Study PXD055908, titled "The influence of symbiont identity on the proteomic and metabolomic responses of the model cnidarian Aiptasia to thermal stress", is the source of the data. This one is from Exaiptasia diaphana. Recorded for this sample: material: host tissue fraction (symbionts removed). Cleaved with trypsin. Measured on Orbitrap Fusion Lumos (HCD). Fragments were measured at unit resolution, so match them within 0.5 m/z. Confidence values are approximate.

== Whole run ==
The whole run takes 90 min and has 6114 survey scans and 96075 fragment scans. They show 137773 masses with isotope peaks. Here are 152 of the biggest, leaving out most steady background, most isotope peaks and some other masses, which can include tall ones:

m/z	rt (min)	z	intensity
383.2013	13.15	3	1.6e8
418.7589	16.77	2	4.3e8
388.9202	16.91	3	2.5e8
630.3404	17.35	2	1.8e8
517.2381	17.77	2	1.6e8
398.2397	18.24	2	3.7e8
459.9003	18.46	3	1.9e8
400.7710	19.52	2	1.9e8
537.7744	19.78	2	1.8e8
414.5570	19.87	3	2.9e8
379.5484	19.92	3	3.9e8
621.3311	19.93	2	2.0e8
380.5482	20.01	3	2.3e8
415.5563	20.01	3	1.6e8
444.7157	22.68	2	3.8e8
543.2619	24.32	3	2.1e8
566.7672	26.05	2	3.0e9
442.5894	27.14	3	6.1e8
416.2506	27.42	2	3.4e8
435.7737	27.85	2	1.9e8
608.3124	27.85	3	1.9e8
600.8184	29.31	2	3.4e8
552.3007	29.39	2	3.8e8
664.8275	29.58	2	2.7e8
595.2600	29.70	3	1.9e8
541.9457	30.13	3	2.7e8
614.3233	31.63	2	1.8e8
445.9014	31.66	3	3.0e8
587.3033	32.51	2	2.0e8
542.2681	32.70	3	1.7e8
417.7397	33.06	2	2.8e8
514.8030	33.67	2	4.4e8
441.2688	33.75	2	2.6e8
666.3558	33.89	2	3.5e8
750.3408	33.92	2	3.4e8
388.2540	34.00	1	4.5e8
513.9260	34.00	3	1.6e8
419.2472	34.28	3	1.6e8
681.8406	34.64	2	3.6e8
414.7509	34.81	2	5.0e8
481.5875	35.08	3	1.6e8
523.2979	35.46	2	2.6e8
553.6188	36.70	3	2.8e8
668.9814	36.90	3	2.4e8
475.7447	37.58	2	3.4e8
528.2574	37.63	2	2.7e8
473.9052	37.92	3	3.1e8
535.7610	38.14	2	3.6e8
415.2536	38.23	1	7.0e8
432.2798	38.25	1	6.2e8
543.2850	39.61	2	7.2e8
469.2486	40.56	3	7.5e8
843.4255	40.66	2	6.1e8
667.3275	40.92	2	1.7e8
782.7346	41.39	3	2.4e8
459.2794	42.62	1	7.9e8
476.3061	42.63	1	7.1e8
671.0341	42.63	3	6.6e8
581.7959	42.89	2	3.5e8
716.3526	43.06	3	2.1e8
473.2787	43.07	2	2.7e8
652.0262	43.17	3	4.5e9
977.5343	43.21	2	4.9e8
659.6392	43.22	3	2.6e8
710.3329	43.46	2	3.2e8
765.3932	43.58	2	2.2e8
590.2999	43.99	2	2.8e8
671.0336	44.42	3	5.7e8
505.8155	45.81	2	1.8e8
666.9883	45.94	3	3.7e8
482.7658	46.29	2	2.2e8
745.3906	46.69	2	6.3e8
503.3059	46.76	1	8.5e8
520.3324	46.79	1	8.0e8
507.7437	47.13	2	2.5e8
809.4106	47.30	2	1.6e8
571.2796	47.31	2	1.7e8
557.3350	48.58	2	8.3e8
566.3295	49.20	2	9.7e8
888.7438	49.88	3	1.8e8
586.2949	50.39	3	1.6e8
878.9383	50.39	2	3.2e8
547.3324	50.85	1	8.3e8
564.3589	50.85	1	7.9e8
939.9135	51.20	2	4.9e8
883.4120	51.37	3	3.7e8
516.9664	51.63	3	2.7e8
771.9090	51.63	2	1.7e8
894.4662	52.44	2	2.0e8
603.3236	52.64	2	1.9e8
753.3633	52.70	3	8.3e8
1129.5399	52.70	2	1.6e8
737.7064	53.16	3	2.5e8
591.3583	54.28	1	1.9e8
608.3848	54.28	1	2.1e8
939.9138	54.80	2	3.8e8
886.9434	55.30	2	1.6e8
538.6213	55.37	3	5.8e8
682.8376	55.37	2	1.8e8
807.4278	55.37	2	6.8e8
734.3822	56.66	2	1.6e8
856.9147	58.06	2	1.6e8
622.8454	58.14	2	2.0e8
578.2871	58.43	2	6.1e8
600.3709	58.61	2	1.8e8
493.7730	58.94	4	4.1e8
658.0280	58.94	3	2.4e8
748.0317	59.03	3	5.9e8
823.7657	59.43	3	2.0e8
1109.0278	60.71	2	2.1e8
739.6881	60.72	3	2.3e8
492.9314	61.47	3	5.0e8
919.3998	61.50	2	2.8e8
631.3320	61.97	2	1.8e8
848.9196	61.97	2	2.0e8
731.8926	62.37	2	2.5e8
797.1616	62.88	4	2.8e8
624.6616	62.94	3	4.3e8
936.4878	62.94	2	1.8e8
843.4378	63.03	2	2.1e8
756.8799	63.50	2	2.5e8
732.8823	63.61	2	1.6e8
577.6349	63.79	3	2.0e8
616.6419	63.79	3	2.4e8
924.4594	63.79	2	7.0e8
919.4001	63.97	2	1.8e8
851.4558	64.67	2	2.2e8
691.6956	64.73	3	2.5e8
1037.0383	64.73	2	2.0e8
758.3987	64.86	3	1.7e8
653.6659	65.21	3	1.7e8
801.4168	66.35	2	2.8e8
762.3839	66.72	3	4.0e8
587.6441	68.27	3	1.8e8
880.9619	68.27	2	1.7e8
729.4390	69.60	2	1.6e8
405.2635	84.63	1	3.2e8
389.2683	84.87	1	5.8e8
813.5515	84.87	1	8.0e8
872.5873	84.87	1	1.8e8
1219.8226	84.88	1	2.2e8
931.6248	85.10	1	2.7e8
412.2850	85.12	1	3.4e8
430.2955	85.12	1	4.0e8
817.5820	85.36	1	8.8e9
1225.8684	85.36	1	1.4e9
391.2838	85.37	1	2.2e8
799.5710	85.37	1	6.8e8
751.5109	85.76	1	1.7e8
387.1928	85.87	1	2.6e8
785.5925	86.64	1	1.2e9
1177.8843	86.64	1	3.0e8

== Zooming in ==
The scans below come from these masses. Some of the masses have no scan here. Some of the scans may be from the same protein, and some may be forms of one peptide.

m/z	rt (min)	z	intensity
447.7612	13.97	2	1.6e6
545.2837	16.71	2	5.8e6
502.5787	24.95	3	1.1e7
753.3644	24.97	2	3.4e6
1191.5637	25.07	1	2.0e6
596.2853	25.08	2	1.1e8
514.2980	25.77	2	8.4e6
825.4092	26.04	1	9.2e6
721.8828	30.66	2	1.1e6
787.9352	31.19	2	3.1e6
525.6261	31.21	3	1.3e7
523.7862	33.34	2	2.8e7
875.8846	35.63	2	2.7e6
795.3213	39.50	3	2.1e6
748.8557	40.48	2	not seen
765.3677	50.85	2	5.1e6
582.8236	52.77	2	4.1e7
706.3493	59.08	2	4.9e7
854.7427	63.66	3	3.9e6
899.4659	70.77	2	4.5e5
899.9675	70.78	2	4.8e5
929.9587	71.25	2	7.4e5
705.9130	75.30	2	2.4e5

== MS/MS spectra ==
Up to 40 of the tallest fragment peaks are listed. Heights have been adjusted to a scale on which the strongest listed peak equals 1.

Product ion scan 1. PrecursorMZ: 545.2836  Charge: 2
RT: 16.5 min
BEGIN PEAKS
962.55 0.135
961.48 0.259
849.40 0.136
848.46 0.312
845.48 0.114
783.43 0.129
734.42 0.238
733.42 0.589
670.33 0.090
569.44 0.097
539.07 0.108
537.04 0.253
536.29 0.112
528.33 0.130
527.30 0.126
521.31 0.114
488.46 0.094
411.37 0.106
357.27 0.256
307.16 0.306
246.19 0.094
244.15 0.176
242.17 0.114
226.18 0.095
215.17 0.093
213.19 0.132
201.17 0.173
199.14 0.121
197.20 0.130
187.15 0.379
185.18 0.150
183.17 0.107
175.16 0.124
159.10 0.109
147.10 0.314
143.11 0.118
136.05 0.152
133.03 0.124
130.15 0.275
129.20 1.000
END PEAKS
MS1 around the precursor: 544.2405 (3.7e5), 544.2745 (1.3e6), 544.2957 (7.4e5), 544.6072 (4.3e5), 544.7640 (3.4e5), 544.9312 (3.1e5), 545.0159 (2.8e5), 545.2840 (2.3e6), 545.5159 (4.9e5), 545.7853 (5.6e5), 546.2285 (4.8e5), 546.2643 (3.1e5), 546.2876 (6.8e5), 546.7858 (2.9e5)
Call: KLDPDTIC(+57.02)K (99%)
Source protein: Pulmonary surfactant-associated protein B (A0A913WTI0)
Labelled peaks:
ion	m/z
y1	147.10
y2	307.16
y4	521.31
y6	733.42
y7	848.46
y8	961.48
b2	242.17
b3	357.27
b5	569.44
b6	670.33
b7	783.43
y1-H2O	129.20
precursor-H2O++	536.29
y6 iso1	734.42
y7 iso1	849.40
y8 iso1	962.55

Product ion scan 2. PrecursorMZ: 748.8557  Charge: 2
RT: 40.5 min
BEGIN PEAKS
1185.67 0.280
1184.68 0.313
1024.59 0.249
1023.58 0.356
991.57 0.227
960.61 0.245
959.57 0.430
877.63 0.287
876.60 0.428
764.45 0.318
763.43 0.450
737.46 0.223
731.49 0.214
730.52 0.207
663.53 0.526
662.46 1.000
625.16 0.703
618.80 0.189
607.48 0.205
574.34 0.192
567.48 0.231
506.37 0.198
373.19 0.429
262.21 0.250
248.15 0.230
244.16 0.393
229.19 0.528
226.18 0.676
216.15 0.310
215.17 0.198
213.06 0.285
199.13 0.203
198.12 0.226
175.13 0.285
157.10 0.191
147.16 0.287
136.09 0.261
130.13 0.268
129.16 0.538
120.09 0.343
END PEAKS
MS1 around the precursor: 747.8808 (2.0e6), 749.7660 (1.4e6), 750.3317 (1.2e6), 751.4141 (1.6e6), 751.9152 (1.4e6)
Call: SC(+57.02)PQM(+15.99)LTPFGVSR selected as M+1 (99%)
Source protein: Carboxylesterase type B domain-containing protein (A0A913XMN0)
Labelled peaks:
ion	m/z
y1	175.13
y2	262.21
y6	662.46
y7	763.43
y8	876.60
y9	1023.58
y11++	625.16
b2	248.15
y1-H2O	157.10
y2-H2O	244.16
y10-H2O++	567.48
immonium F	120.09
y6 iso1	663.53
y8 iso1	877.63
y9 iso1	1024.59

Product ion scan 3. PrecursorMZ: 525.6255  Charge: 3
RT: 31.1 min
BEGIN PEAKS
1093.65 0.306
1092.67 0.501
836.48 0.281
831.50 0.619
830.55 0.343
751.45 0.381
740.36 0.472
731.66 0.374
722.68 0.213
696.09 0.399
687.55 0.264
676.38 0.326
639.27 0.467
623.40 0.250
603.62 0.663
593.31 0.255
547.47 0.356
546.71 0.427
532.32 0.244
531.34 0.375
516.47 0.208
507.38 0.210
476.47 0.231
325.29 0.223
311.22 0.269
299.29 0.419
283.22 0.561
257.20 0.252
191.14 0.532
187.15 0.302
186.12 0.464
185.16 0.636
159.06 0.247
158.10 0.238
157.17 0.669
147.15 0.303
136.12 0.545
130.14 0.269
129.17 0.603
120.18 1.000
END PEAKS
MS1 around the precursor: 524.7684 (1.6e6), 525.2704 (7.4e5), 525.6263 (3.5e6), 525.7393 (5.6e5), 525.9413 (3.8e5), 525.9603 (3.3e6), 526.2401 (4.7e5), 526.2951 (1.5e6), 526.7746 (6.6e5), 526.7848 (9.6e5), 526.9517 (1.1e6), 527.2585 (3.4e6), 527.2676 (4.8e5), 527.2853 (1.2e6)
Call: LANALGGNIKFNQSK (99%)
Source protein: Transgelin (A0A913YG60)
Labelled peaks:
ion	m/z
y1	147.15
y5	623.40
y6	751.45
y10	1092.67
y10++	546.71
y11++	603.62
y12++	639.27
y13++	696.09
y14++	731.66
b2	185.16
y1-H2O	129.17
y14-H2O++	722.68
a2	157.17
b7++ or b3	299.29
immonium F	120.18
y10 iso1	1093.65

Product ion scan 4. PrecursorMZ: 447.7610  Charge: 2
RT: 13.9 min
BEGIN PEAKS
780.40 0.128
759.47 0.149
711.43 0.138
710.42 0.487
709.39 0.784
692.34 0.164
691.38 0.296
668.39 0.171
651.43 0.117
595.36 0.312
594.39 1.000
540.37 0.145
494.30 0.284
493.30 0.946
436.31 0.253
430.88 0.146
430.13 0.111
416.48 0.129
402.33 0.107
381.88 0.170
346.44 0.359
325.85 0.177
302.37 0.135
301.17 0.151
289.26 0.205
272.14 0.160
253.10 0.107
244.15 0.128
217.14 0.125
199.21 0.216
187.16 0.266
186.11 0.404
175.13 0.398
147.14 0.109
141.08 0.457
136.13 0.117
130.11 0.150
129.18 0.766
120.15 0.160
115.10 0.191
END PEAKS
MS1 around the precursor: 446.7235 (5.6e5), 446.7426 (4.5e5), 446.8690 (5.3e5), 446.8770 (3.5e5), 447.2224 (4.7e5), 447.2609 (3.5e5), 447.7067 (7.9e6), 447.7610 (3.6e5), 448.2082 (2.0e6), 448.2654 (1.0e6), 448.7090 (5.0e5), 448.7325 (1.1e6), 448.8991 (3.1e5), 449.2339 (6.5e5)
Call: NAIPPNLR (90%)
Source protein: ERAP1-like C-terminal domain-containing protein (A0A913WNU6)
Labelled peaks:
ion	m/z
y1	175.13
y3	402.33
y6	709.39
y7	780.40
b2	186.11
b5	493.30
b5 iso1	494.30

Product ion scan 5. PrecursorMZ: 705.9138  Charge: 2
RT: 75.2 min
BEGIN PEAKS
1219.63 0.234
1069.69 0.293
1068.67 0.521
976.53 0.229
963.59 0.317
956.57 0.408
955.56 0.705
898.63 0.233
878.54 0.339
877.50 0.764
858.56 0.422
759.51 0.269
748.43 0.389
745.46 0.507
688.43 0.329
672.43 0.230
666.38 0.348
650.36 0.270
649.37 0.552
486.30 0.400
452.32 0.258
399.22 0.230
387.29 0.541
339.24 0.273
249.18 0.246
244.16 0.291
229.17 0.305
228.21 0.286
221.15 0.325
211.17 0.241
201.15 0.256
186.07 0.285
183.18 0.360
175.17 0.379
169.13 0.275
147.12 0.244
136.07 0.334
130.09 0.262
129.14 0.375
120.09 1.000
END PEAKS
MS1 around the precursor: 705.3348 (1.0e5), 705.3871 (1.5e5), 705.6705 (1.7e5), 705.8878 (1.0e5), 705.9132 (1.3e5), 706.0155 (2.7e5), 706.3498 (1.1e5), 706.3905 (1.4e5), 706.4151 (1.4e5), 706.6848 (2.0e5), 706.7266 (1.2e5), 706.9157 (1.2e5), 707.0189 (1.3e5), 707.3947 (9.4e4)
Call: GGIDPLIGLLIDSK (98%)
Source protein: Armadillo repeat-containing protein 3 (A0A913XEU7)
Labelled peaks:
ion	m/z
y1	147.12
y6	688.43
y7	745.46
y8	858.56
y9++	486.30
y10	1068.67
y12++	649.37
b3	228.21
b7	666.38
y1-H2O	129.14
y10 iso1	1069.69

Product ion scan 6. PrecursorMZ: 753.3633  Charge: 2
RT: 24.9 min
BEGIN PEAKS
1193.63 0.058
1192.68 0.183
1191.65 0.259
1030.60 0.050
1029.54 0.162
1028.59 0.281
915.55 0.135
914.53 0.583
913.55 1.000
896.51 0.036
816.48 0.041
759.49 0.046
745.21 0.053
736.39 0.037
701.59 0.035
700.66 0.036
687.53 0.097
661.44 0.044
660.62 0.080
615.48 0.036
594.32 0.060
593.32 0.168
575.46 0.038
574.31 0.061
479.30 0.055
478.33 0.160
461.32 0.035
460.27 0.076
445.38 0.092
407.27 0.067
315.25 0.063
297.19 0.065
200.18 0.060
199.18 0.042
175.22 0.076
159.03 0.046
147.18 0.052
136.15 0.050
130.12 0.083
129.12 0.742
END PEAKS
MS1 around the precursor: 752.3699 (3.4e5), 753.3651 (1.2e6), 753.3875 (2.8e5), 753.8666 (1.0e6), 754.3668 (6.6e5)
Call: DAKYDPELEAQAR (99%)
Source protein: Transgelin (A0A913YG60)
Labelled peaks:
ion	m/z
y1	175.22
y4	445.38
y5	574.31
y6	687.53
y7	816.48
y8	913.55
y9	1028.59
y10	1191.65
y11++	660.62
b3	315.25
b4	478.33
b5	593.32
y8-NH3	896.51
b3-H2O	297.19
b4-H2O	460.27
a2	159.03
immonium Y	136.15
b4 iso1	479.30
b5 iso1	594.32
y8 iso1	914.53
y9 iso1	1029.54
y10 iso1	1192.68

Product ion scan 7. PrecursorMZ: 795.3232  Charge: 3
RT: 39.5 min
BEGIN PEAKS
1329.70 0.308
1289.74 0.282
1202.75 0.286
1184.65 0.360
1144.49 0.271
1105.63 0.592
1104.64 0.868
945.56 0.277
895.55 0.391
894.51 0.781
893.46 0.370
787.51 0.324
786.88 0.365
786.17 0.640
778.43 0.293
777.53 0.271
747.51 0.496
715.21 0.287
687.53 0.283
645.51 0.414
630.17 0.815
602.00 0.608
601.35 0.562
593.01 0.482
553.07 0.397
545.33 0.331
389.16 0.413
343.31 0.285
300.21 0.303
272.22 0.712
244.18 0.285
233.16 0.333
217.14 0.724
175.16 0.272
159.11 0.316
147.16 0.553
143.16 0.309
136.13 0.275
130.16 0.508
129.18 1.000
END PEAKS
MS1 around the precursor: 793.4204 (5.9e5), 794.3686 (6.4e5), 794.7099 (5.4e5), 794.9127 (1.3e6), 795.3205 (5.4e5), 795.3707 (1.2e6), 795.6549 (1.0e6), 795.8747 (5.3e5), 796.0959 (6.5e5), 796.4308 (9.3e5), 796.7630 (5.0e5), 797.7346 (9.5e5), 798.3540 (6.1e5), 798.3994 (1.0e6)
Call: no reliable match

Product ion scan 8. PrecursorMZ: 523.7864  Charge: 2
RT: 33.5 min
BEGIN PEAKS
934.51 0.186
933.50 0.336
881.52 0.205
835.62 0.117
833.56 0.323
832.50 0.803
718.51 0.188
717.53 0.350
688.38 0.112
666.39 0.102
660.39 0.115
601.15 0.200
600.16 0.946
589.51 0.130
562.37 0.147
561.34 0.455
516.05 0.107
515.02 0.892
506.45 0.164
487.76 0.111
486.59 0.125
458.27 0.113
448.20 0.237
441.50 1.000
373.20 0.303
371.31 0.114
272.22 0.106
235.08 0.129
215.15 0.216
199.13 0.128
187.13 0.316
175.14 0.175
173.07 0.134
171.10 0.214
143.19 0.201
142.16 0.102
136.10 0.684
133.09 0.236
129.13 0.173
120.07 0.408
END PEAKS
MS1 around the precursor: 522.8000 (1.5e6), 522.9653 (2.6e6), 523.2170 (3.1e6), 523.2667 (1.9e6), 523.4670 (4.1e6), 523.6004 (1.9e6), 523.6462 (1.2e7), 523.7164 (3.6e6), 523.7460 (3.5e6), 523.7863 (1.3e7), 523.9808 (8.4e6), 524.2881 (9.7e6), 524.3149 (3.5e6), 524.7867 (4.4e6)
Call: LTDGVILC(+57.02)R (99%)
Source protein: a variant or close relative of Transgelin (A0A913YG60)
Labelled peaks:
ion	m/z
y1	175.14
y3	448.20
y4	561.34
y5	660.39
y6	717.53
y7	832.50
y8	933.50
b2	215.15
a2	187.13
a5 or y8-H2O++	458.27
precursor-H2O++	515.02
y4 iso1	562.37
y6 iso1	718.51
y7 iso1	833.56
y8 iso1	934.51

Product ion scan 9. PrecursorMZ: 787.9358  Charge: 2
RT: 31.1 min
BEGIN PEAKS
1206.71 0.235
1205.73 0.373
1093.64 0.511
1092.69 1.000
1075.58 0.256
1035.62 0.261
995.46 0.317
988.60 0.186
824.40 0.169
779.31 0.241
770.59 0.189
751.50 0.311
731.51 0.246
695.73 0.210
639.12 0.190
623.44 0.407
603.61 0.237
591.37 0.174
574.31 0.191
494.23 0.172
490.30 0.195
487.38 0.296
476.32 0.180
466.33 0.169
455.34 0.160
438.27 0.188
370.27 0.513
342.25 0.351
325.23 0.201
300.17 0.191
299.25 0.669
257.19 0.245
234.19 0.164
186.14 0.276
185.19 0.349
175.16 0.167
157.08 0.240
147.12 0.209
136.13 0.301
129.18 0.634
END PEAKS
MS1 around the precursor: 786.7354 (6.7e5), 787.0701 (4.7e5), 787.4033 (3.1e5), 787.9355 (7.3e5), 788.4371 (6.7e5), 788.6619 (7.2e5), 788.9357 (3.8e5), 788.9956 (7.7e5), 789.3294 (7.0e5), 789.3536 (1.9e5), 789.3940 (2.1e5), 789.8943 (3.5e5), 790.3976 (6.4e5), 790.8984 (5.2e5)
The same neutral mass as scan 3, at another charge and at about the same time. The peaks in common include scan 3's b2, y1, y5, y6, y10, y11++, y12++ and y14++.
Call: LANALGGNIKFNQSK (99%)
Source protein: Transgelin (A0A913YG60)
Labelled peaks:
ion	m/z
y1	147.12
y2	234.19
y4	476.32
y5	623.44
y6	751.50
y9	1035.62
y10	1092.69
y11	1205.73
y11++	603.61
y12++	639.12
y14++	731.51
b2	185.19
b3	299.25
b4	370.27
b9	824.40
y1-H2O	129.18
y10-NH3	1075.58
b5-NH3	466.33
a2	157.08
a4	342.25
a5	455.34
precursor-H2O++	779.31
y10 iso1	1093.64
y11 iso1	1206.71

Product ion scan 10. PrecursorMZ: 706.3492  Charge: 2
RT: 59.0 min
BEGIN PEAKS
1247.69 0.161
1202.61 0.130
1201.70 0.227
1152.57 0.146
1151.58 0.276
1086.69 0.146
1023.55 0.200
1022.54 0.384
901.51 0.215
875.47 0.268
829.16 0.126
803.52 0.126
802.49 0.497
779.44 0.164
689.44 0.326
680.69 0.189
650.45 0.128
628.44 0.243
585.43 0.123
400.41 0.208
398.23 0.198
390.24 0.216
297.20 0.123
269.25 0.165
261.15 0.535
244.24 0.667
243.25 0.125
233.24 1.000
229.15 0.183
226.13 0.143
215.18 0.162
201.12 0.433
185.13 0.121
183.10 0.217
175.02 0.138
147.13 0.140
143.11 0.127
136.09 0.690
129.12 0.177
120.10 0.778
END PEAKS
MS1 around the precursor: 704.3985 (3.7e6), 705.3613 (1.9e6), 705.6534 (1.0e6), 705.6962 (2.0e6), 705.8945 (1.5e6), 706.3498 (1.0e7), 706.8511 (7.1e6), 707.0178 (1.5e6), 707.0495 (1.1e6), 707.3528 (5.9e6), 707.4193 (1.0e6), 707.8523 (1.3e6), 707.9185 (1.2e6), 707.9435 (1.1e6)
Call: FLEFC(+57.02)DSIGVPK (99%)
Source protein: Transgelin (A0A913YG60)
Labelled peaks:
ion	m/z
y1	147.13
y2	244.24
y4	400.41
y8	875.47
y9	1022.54
y10	1151.58
b2	261.15
b3	390.24
y1-H2O	129.12
y2-H2O	226.13
b2-H2O	243.25
a2	233.24
b11-H2O or y11-NH3	1247.69
y9 iso1	1023.55
y10 iso1	1152.57

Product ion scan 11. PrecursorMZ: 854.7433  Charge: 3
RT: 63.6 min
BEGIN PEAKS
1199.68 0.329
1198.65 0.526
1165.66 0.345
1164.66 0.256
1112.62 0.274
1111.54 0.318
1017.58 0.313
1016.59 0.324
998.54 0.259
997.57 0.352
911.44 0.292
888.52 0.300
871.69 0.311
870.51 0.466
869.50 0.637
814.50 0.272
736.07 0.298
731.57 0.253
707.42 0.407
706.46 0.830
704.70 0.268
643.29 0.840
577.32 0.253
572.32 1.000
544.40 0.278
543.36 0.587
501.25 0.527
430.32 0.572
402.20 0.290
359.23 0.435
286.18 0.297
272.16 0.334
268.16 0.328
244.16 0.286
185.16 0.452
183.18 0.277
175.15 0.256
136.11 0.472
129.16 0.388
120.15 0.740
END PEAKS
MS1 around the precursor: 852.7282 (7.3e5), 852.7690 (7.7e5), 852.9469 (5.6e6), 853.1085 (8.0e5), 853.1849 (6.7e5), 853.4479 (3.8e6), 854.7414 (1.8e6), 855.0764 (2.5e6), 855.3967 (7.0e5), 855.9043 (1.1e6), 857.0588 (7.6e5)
Call: DKEEFFDVGSPLSNQYYIASPR (99%)
Source protein: Glucose-methanol-choline oxidoreductase N-terminal domain-containing protein (A0A913XNF7)
Labelled peaks:
ion	m/z
y1	175.15
y2	272.16
y3	359.23
y4	430.32
y5	543.36
y6	706.46
y7	869.50
y8	997.57
y9	1111.54
y10	1198.65
y12++	704.70
b2	244.16
b7	911.44
immonium F	120.15
immonium Y	136.11
y5 iso1	544.40
y6 iso1	707.42
y8 iso1	998.54
y9 iso1	1112.62
y10 iso1	1199.68

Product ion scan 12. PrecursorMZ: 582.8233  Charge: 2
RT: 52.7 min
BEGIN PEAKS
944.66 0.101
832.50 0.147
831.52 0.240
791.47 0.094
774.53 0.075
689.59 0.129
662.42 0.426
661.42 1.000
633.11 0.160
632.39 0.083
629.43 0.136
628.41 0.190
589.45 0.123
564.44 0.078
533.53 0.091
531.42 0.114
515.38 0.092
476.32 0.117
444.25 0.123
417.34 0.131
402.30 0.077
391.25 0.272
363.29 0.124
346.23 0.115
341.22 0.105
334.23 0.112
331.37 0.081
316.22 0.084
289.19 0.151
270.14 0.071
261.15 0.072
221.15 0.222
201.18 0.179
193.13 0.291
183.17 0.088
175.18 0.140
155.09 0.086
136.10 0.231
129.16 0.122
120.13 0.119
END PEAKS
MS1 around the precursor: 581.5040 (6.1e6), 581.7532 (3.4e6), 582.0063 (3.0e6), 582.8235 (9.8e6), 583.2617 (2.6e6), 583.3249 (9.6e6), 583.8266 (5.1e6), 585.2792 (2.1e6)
Call: GYLGIPFAQAK (99%)
Source protein: Carboxylesterase type B domain-containing protein (A0A913XMN0)
Labelled peaks:
ion	m/z
y3	346.23
y4	417.34
y5	564.44
y6	661.42
y6++	331.37
y7	774.53
y8	831.52
y9	944.66
b2	221.15
b3	334.23
b4	391.25
y1-H2O	129.16
y2-NH3	201.18
b3-H2O	316.22
a2	193.13
a4	363.29
a5	476.32
a8	791.47
immonium F	120.13
immonium Y	136.10
y6 iso1	662.42
y8 iso1	832.50

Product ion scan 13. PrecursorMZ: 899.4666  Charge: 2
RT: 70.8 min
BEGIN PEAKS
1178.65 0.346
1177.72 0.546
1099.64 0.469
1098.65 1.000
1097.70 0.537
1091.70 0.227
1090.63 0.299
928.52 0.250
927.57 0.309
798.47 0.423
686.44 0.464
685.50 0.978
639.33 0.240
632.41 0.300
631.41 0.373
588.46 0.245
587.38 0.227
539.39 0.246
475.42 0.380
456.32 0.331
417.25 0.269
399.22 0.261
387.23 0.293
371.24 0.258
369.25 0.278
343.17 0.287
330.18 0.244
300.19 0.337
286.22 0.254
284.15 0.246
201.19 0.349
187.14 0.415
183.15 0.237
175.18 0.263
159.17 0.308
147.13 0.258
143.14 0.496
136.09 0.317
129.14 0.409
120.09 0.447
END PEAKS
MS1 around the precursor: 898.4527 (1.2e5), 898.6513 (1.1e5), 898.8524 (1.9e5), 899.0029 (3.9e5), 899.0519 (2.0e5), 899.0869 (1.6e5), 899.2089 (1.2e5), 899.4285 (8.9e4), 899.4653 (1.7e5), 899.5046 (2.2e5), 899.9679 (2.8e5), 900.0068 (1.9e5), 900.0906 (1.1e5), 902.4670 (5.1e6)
Call: DALSSFSYELPISQLK (99%)
Source protein: Armadillo repeat-containing protein 3 (A0A913XEU7)
Labelled peaks:
ion	m/z
y1	147.13
y4	475.42
y5	588.46
y6	685.50
y7	798.47
y8	927.57
y9	1090.63
y10	1177.72
b2	187.14
b3	300.19
b4	387.23
y1-H2O	129.14
y3-NH3	371.24
b4-H2O	369.25
b5-H2O	456.32
a2	159.17
immonium F	120.09
immonium Y	136.09
y6 iso1	686.44
y9 iso1	1091.70
y10 iso1	1178.65

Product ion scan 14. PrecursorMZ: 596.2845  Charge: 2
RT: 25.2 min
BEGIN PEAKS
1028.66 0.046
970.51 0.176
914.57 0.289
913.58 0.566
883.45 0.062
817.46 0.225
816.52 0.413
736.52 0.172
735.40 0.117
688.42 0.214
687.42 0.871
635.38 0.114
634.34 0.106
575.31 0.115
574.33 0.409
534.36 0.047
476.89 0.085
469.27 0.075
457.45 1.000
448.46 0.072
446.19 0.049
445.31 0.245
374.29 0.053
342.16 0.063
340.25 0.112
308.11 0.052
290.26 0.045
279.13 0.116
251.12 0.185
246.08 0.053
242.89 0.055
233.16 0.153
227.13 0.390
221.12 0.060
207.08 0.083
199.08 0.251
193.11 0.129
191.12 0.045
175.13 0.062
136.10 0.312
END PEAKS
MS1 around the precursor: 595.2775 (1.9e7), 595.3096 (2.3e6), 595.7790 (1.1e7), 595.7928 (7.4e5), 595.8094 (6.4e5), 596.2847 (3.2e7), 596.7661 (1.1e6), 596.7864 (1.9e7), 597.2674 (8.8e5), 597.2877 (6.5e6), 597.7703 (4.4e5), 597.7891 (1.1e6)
Compared with scan 6, this peptide measures about 314.16 Da lighter. Recurring here: that scan's y1, y4, y5, y6, y7, y8 and y9. Shifted by that mass: scan 6's b5 to 279.13 (b2 here).
Call: YDPELEAQAR (99%)
Source protein: Transgelin (A0A913YG60)
Labelled peaks:
ion	m/z
y1	175.13
y2	246.08
y3	374.29
y4	445.31
y5	574.33
y6	687.42
y7	816.52
y8	913.58
y8++	457.45
y9	1028.66
b2	279.13
y8-H2O++	448.46
a2	251.12
y4 iso1	446.19
y5 iso1	575.31
y6 iso1	688.42
y7 iso1	817.46
y8 iso1	914.57

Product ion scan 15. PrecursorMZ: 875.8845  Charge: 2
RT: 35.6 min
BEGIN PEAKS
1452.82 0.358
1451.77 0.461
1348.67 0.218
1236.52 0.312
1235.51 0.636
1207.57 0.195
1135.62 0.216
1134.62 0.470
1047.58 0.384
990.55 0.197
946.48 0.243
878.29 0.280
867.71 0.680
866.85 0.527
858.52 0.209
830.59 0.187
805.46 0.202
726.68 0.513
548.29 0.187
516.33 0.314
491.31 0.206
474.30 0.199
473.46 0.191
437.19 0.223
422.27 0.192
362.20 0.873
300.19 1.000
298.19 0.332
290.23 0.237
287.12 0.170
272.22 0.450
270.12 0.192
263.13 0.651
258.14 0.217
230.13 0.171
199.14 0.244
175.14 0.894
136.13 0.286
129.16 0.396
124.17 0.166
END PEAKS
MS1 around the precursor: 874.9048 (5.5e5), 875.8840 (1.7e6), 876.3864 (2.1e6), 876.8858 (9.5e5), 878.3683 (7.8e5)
Call: C(+39.99)RPGYSGNAC(+57.02)EIVER (75%); or anything else (25%)
Source protein: Uncharacterized protein (A0A913X307), if the peptide is right
Labelled peaks:
ion	m/z
y1	175.14
y4	516.33
y6	805.46
y8	990.55
y9	1047.58
y10	1134.62
y13	1451.77
y13++	726.68
b2	300.19
b9	946.48
b11	1235.51
b12	1348.67
y2-NH3	287.12
y7-H2O	858.52
b4-NH3	437.19
a2	272.22
a11	1207.57
precursor-H2O++	866.85
immonium Y	136.13
y10 iso1	1135.62
b11 iso1	1236.52
y13 iso1	1452.82

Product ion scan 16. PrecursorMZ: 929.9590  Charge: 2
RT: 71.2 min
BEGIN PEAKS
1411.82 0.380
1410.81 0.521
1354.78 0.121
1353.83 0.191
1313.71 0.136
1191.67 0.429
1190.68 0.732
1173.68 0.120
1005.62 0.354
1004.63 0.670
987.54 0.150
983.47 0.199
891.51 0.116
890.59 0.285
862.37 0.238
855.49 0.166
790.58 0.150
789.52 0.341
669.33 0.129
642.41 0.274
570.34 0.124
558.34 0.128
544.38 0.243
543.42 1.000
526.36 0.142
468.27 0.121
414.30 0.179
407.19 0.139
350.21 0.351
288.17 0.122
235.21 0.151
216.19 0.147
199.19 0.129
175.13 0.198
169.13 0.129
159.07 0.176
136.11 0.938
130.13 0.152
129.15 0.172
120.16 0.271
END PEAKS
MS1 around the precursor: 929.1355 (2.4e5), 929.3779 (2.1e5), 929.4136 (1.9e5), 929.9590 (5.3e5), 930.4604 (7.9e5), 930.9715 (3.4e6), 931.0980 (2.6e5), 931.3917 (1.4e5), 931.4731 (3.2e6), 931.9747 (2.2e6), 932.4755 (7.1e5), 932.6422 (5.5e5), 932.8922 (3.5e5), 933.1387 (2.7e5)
Call: ADYVGYWNTFVPSALR (99%)
Source protein: Carboxylesterase type B domain-containing protein (A0A913XMN0)
Labelled peaks:
ion	m/z
y1	175.13
y2	288.17
y5	543.42
y6	642.41
y7	789.52
y8	890.59
y9	1004.63
y10	1190.68
y11	1353.83
y12	1410.81
b3	350.21
b6	669.33
b7	855.49
y5-NH3	526.36
y9-NH3	987.54
y10-NH3	1173.68
b2-H2O	169.13
immonium F	120.16
immonium Y	136.11
y5 iso1	544.38
y7 iso1	790.58
y8 iso1	891.51
y9 iso1	1005.62
y10 iso1	1191.67
y11 iso1	1354.78
y12 iso1	1411.82

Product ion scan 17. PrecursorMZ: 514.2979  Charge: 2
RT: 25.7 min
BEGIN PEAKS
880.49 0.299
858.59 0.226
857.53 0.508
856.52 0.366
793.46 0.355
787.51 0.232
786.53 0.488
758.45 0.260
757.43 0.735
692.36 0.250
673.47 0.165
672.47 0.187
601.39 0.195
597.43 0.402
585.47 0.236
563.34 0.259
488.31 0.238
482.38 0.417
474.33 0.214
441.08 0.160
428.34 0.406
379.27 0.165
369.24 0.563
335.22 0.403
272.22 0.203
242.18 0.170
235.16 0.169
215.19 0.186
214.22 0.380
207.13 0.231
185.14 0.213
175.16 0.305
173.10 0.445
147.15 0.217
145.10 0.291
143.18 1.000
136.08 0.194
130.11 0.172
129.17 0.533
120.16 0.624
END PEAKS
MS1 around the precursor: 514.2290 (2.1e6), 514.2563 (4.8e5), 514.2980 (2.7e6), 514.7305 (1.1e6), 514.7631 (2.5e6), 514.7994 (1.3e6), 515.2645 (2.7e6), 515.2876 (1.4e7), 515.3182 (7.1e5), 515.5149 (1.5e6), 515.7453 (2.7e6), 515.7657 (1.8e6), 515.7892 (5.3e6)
Call: (+57.02)-LANALGGNIK (70%); or anything else (30%)
Source protein: Transgelin (A0A913YG60), if the peptide is right
Labelled peaks:
ion	m/z
y1	147.15
y5	488.31
y6	601.39
y7	672.47
y8	786.53
y9	857.53
b2	242.18
b6	597.43
y1-H2O	129.17
a1	143.18
a2	214.22
y8 iso1	787.51
y9 iso1	858.59

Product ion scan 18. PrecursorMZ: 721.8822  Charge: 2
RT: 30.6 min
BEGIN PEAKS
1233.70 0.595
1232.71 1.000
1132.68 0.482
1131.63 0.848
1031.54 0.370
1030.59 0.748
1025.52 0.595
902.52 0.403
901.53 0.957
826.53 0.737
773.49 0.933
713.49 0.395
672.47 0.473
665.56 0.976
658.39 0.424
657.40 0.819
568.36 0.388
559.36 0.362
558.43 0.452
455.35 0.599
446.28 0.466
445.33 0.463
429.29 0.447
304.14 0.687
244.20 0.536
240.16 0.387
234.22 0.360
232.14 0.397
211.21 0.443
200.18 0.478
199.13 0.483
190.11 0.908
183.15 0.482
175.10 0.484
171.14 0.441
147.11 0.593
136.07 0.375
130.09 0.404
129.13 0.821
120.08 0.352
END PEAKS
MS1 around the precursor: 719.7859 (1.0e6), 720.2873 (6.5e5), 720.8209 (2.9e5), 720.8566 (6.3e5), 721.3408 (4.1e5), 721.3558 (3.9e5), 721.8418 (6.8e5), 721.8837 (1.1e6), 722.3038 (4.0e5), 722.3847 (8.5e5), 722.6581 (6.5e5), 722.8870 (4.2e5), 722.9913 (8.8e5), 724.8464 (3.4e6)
Call: LPTTEQTNLNVGR (99%)
Source protein: Uncharacterized protein (A0A913X307)
Labelled peaks:
ion	m/z
y1	175.10
y2	232.14
y4	445.33
y5	558.43
y6	672.47
y7	773.49
y8	901.53
y9	1030.59
y10	1131.63
y11	1232.71
y12++	665.56
b2	211.21
a2	183.15
y8 iso1	902.52
y9 iso1	1031.54
y10 iso1	1132.68
y11 iso1	1233.70

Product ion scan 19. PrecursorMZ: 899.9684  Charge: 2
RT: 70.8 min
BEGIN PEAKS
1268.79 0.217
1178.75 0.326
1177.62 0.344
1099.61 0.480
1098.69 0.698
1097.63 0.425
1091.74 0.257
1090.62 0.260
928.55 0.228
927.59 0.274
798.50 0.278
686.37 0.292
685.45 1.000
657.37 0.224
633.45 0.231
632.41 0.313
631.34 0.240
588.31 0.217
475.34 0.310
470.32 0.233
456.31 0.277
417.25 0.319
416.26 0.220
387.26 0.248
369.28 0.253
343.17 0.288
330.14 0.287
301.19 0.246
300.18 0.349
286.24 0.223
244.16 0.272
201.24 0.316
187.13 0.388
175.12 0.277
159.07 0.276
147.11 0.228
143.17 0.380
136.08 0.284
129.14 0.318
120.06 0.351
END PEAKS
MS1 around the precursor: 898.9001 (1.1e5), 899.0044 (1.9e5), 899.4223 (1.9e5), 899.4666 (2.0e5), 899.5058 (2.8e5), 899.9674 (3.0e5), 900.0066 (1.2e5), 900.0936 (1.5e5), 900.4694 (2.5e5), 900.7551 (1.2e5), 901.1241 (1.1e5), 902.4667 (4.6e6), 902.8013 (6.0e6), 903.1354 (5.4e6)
Call: DALSSFSYELPISQLK selected as M+1 (99%)
Source protein: Armadillo repeat-containing protein 3 (A0A913XEU7)
Labelled peaks:
ion	m/z
y1	147.11
y4	475.34
y5	588.31
y6	685.45
y7	798.50
y8	927.59
y9	1090.62
y10	1177.62
b2	187.13
b3	300.18
b4	387.26
y1-H2O	129.14
b4-H2O	369.28
b5-H2O	456.31
a2	159.07
immonium F	120.06
immonium Y	136.08
y6 iso1	686.37

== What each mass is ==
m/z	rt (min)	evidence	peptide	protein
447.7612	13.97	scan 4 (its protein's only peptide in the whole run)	NAIPPNLR	ERAP1-like C-terminal domain-containing protein (A0A913WNU6) (rests on one peptide)
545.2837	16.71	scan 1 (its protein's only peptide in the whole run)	KLDPDTIC(+57.02)K	Pulmonary surfactant-associated protein B (A0A913WTI0) (rests on one peptide)
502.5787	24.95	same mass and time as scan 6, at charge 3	DAKYDPELEAQAR	Transgelin (A0A913YG60)
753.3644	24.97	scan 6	DAKYDPELEAQAR	Transgelin (A0A913YG60)
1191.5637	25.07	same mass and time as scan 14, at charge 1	YDPELEAQAR	Transgelin (A0A913YG60)
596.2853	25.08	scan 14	YDPELEAQAR	Transgelin (A0A913YG60)
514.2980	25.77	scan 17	(+57.02)-LANALGGNIK (uncertain)	Transgelin (A0A913YG60), if the peptide is right
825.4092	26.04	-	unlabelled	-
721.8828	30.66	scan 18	LPTTEQTNLNVGR	Uncharacterized protein (A0A913X307)
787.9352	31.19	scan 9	LANALGGNIKFNQSK	Transgelin (A0A913YG60)
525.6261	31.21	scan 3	LANALGGNIKFNQSK	Transgelin (A0A913YG60)
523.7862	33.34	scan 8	LTDGVILC(+57.02)R	a variant or close relative of Transgelin (A0A913YG60)
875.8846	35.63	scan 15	C(+39.99)RPGYSGNAC(+57.02)EIVER (uncertain)	Uncharacterized protein (A0A913X307), if the peptide is right
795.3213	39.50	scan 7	unlabelled	-
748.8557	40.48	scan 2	SC(+57.02)PQM(+15.99)LTPFGVSR selected as M+1	Carboxylesterase type B domain-containing protein (A0A913XMN0)
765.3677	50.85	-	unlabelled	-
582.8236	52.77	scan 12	GYLGIPFAQAK	Carboxylesterase type B domain-containing protein (A0A913XMN0)
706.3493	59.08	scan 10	FLEFC(+57.02)DSIGVPK	Transgelin (A0A913YG60)
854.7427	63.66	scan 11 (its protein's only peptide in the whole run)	DKEEFFDVGSPLSNQYYIASPR	Glucose-methanol-choline oxidoreductase N-terminal domain-containing protein (A0A913XNF7) (rests on one peptide)
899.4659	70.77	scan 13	DALSSFSYELPISQLK	Armadillo repeat-containing protein 3 (A0A913XEU7)
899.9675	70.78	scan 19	DALSSFSYELPISQLK selected as M+1	Armadillo repeat-containing protein 3 (A0A913XEU7)
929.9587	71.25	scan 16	ADYVGYWNTFVPSALR	Carboxylesterase type B domain-containing protein (A0A913XMN0)
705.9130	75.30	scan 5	GGIDPLIGLLIDSK	Armadillo repeat-containing protein 3 (A0A913XEU7)

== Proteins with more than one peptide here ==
- Scans 2, 12 and 16: 3 peptides of Carboxylesterase type B domain-containing protein (A0A913XMN0). These scans cover residues 58-68, 91-103 and 535-550 of its 581 residues.
- Scans 3, 6, 8, 9, 10 and 14: 5 peptides of Transgelin (A0A913YG60) or of its close relatives. Scan 17 may belong here too.
- Scans 5, 13 and 19: 2 peptides of Armadillo repeat-containing protein 3 (A0A913XEU7). These scans cover residues 399-412 and 724-739 of its 832 residues.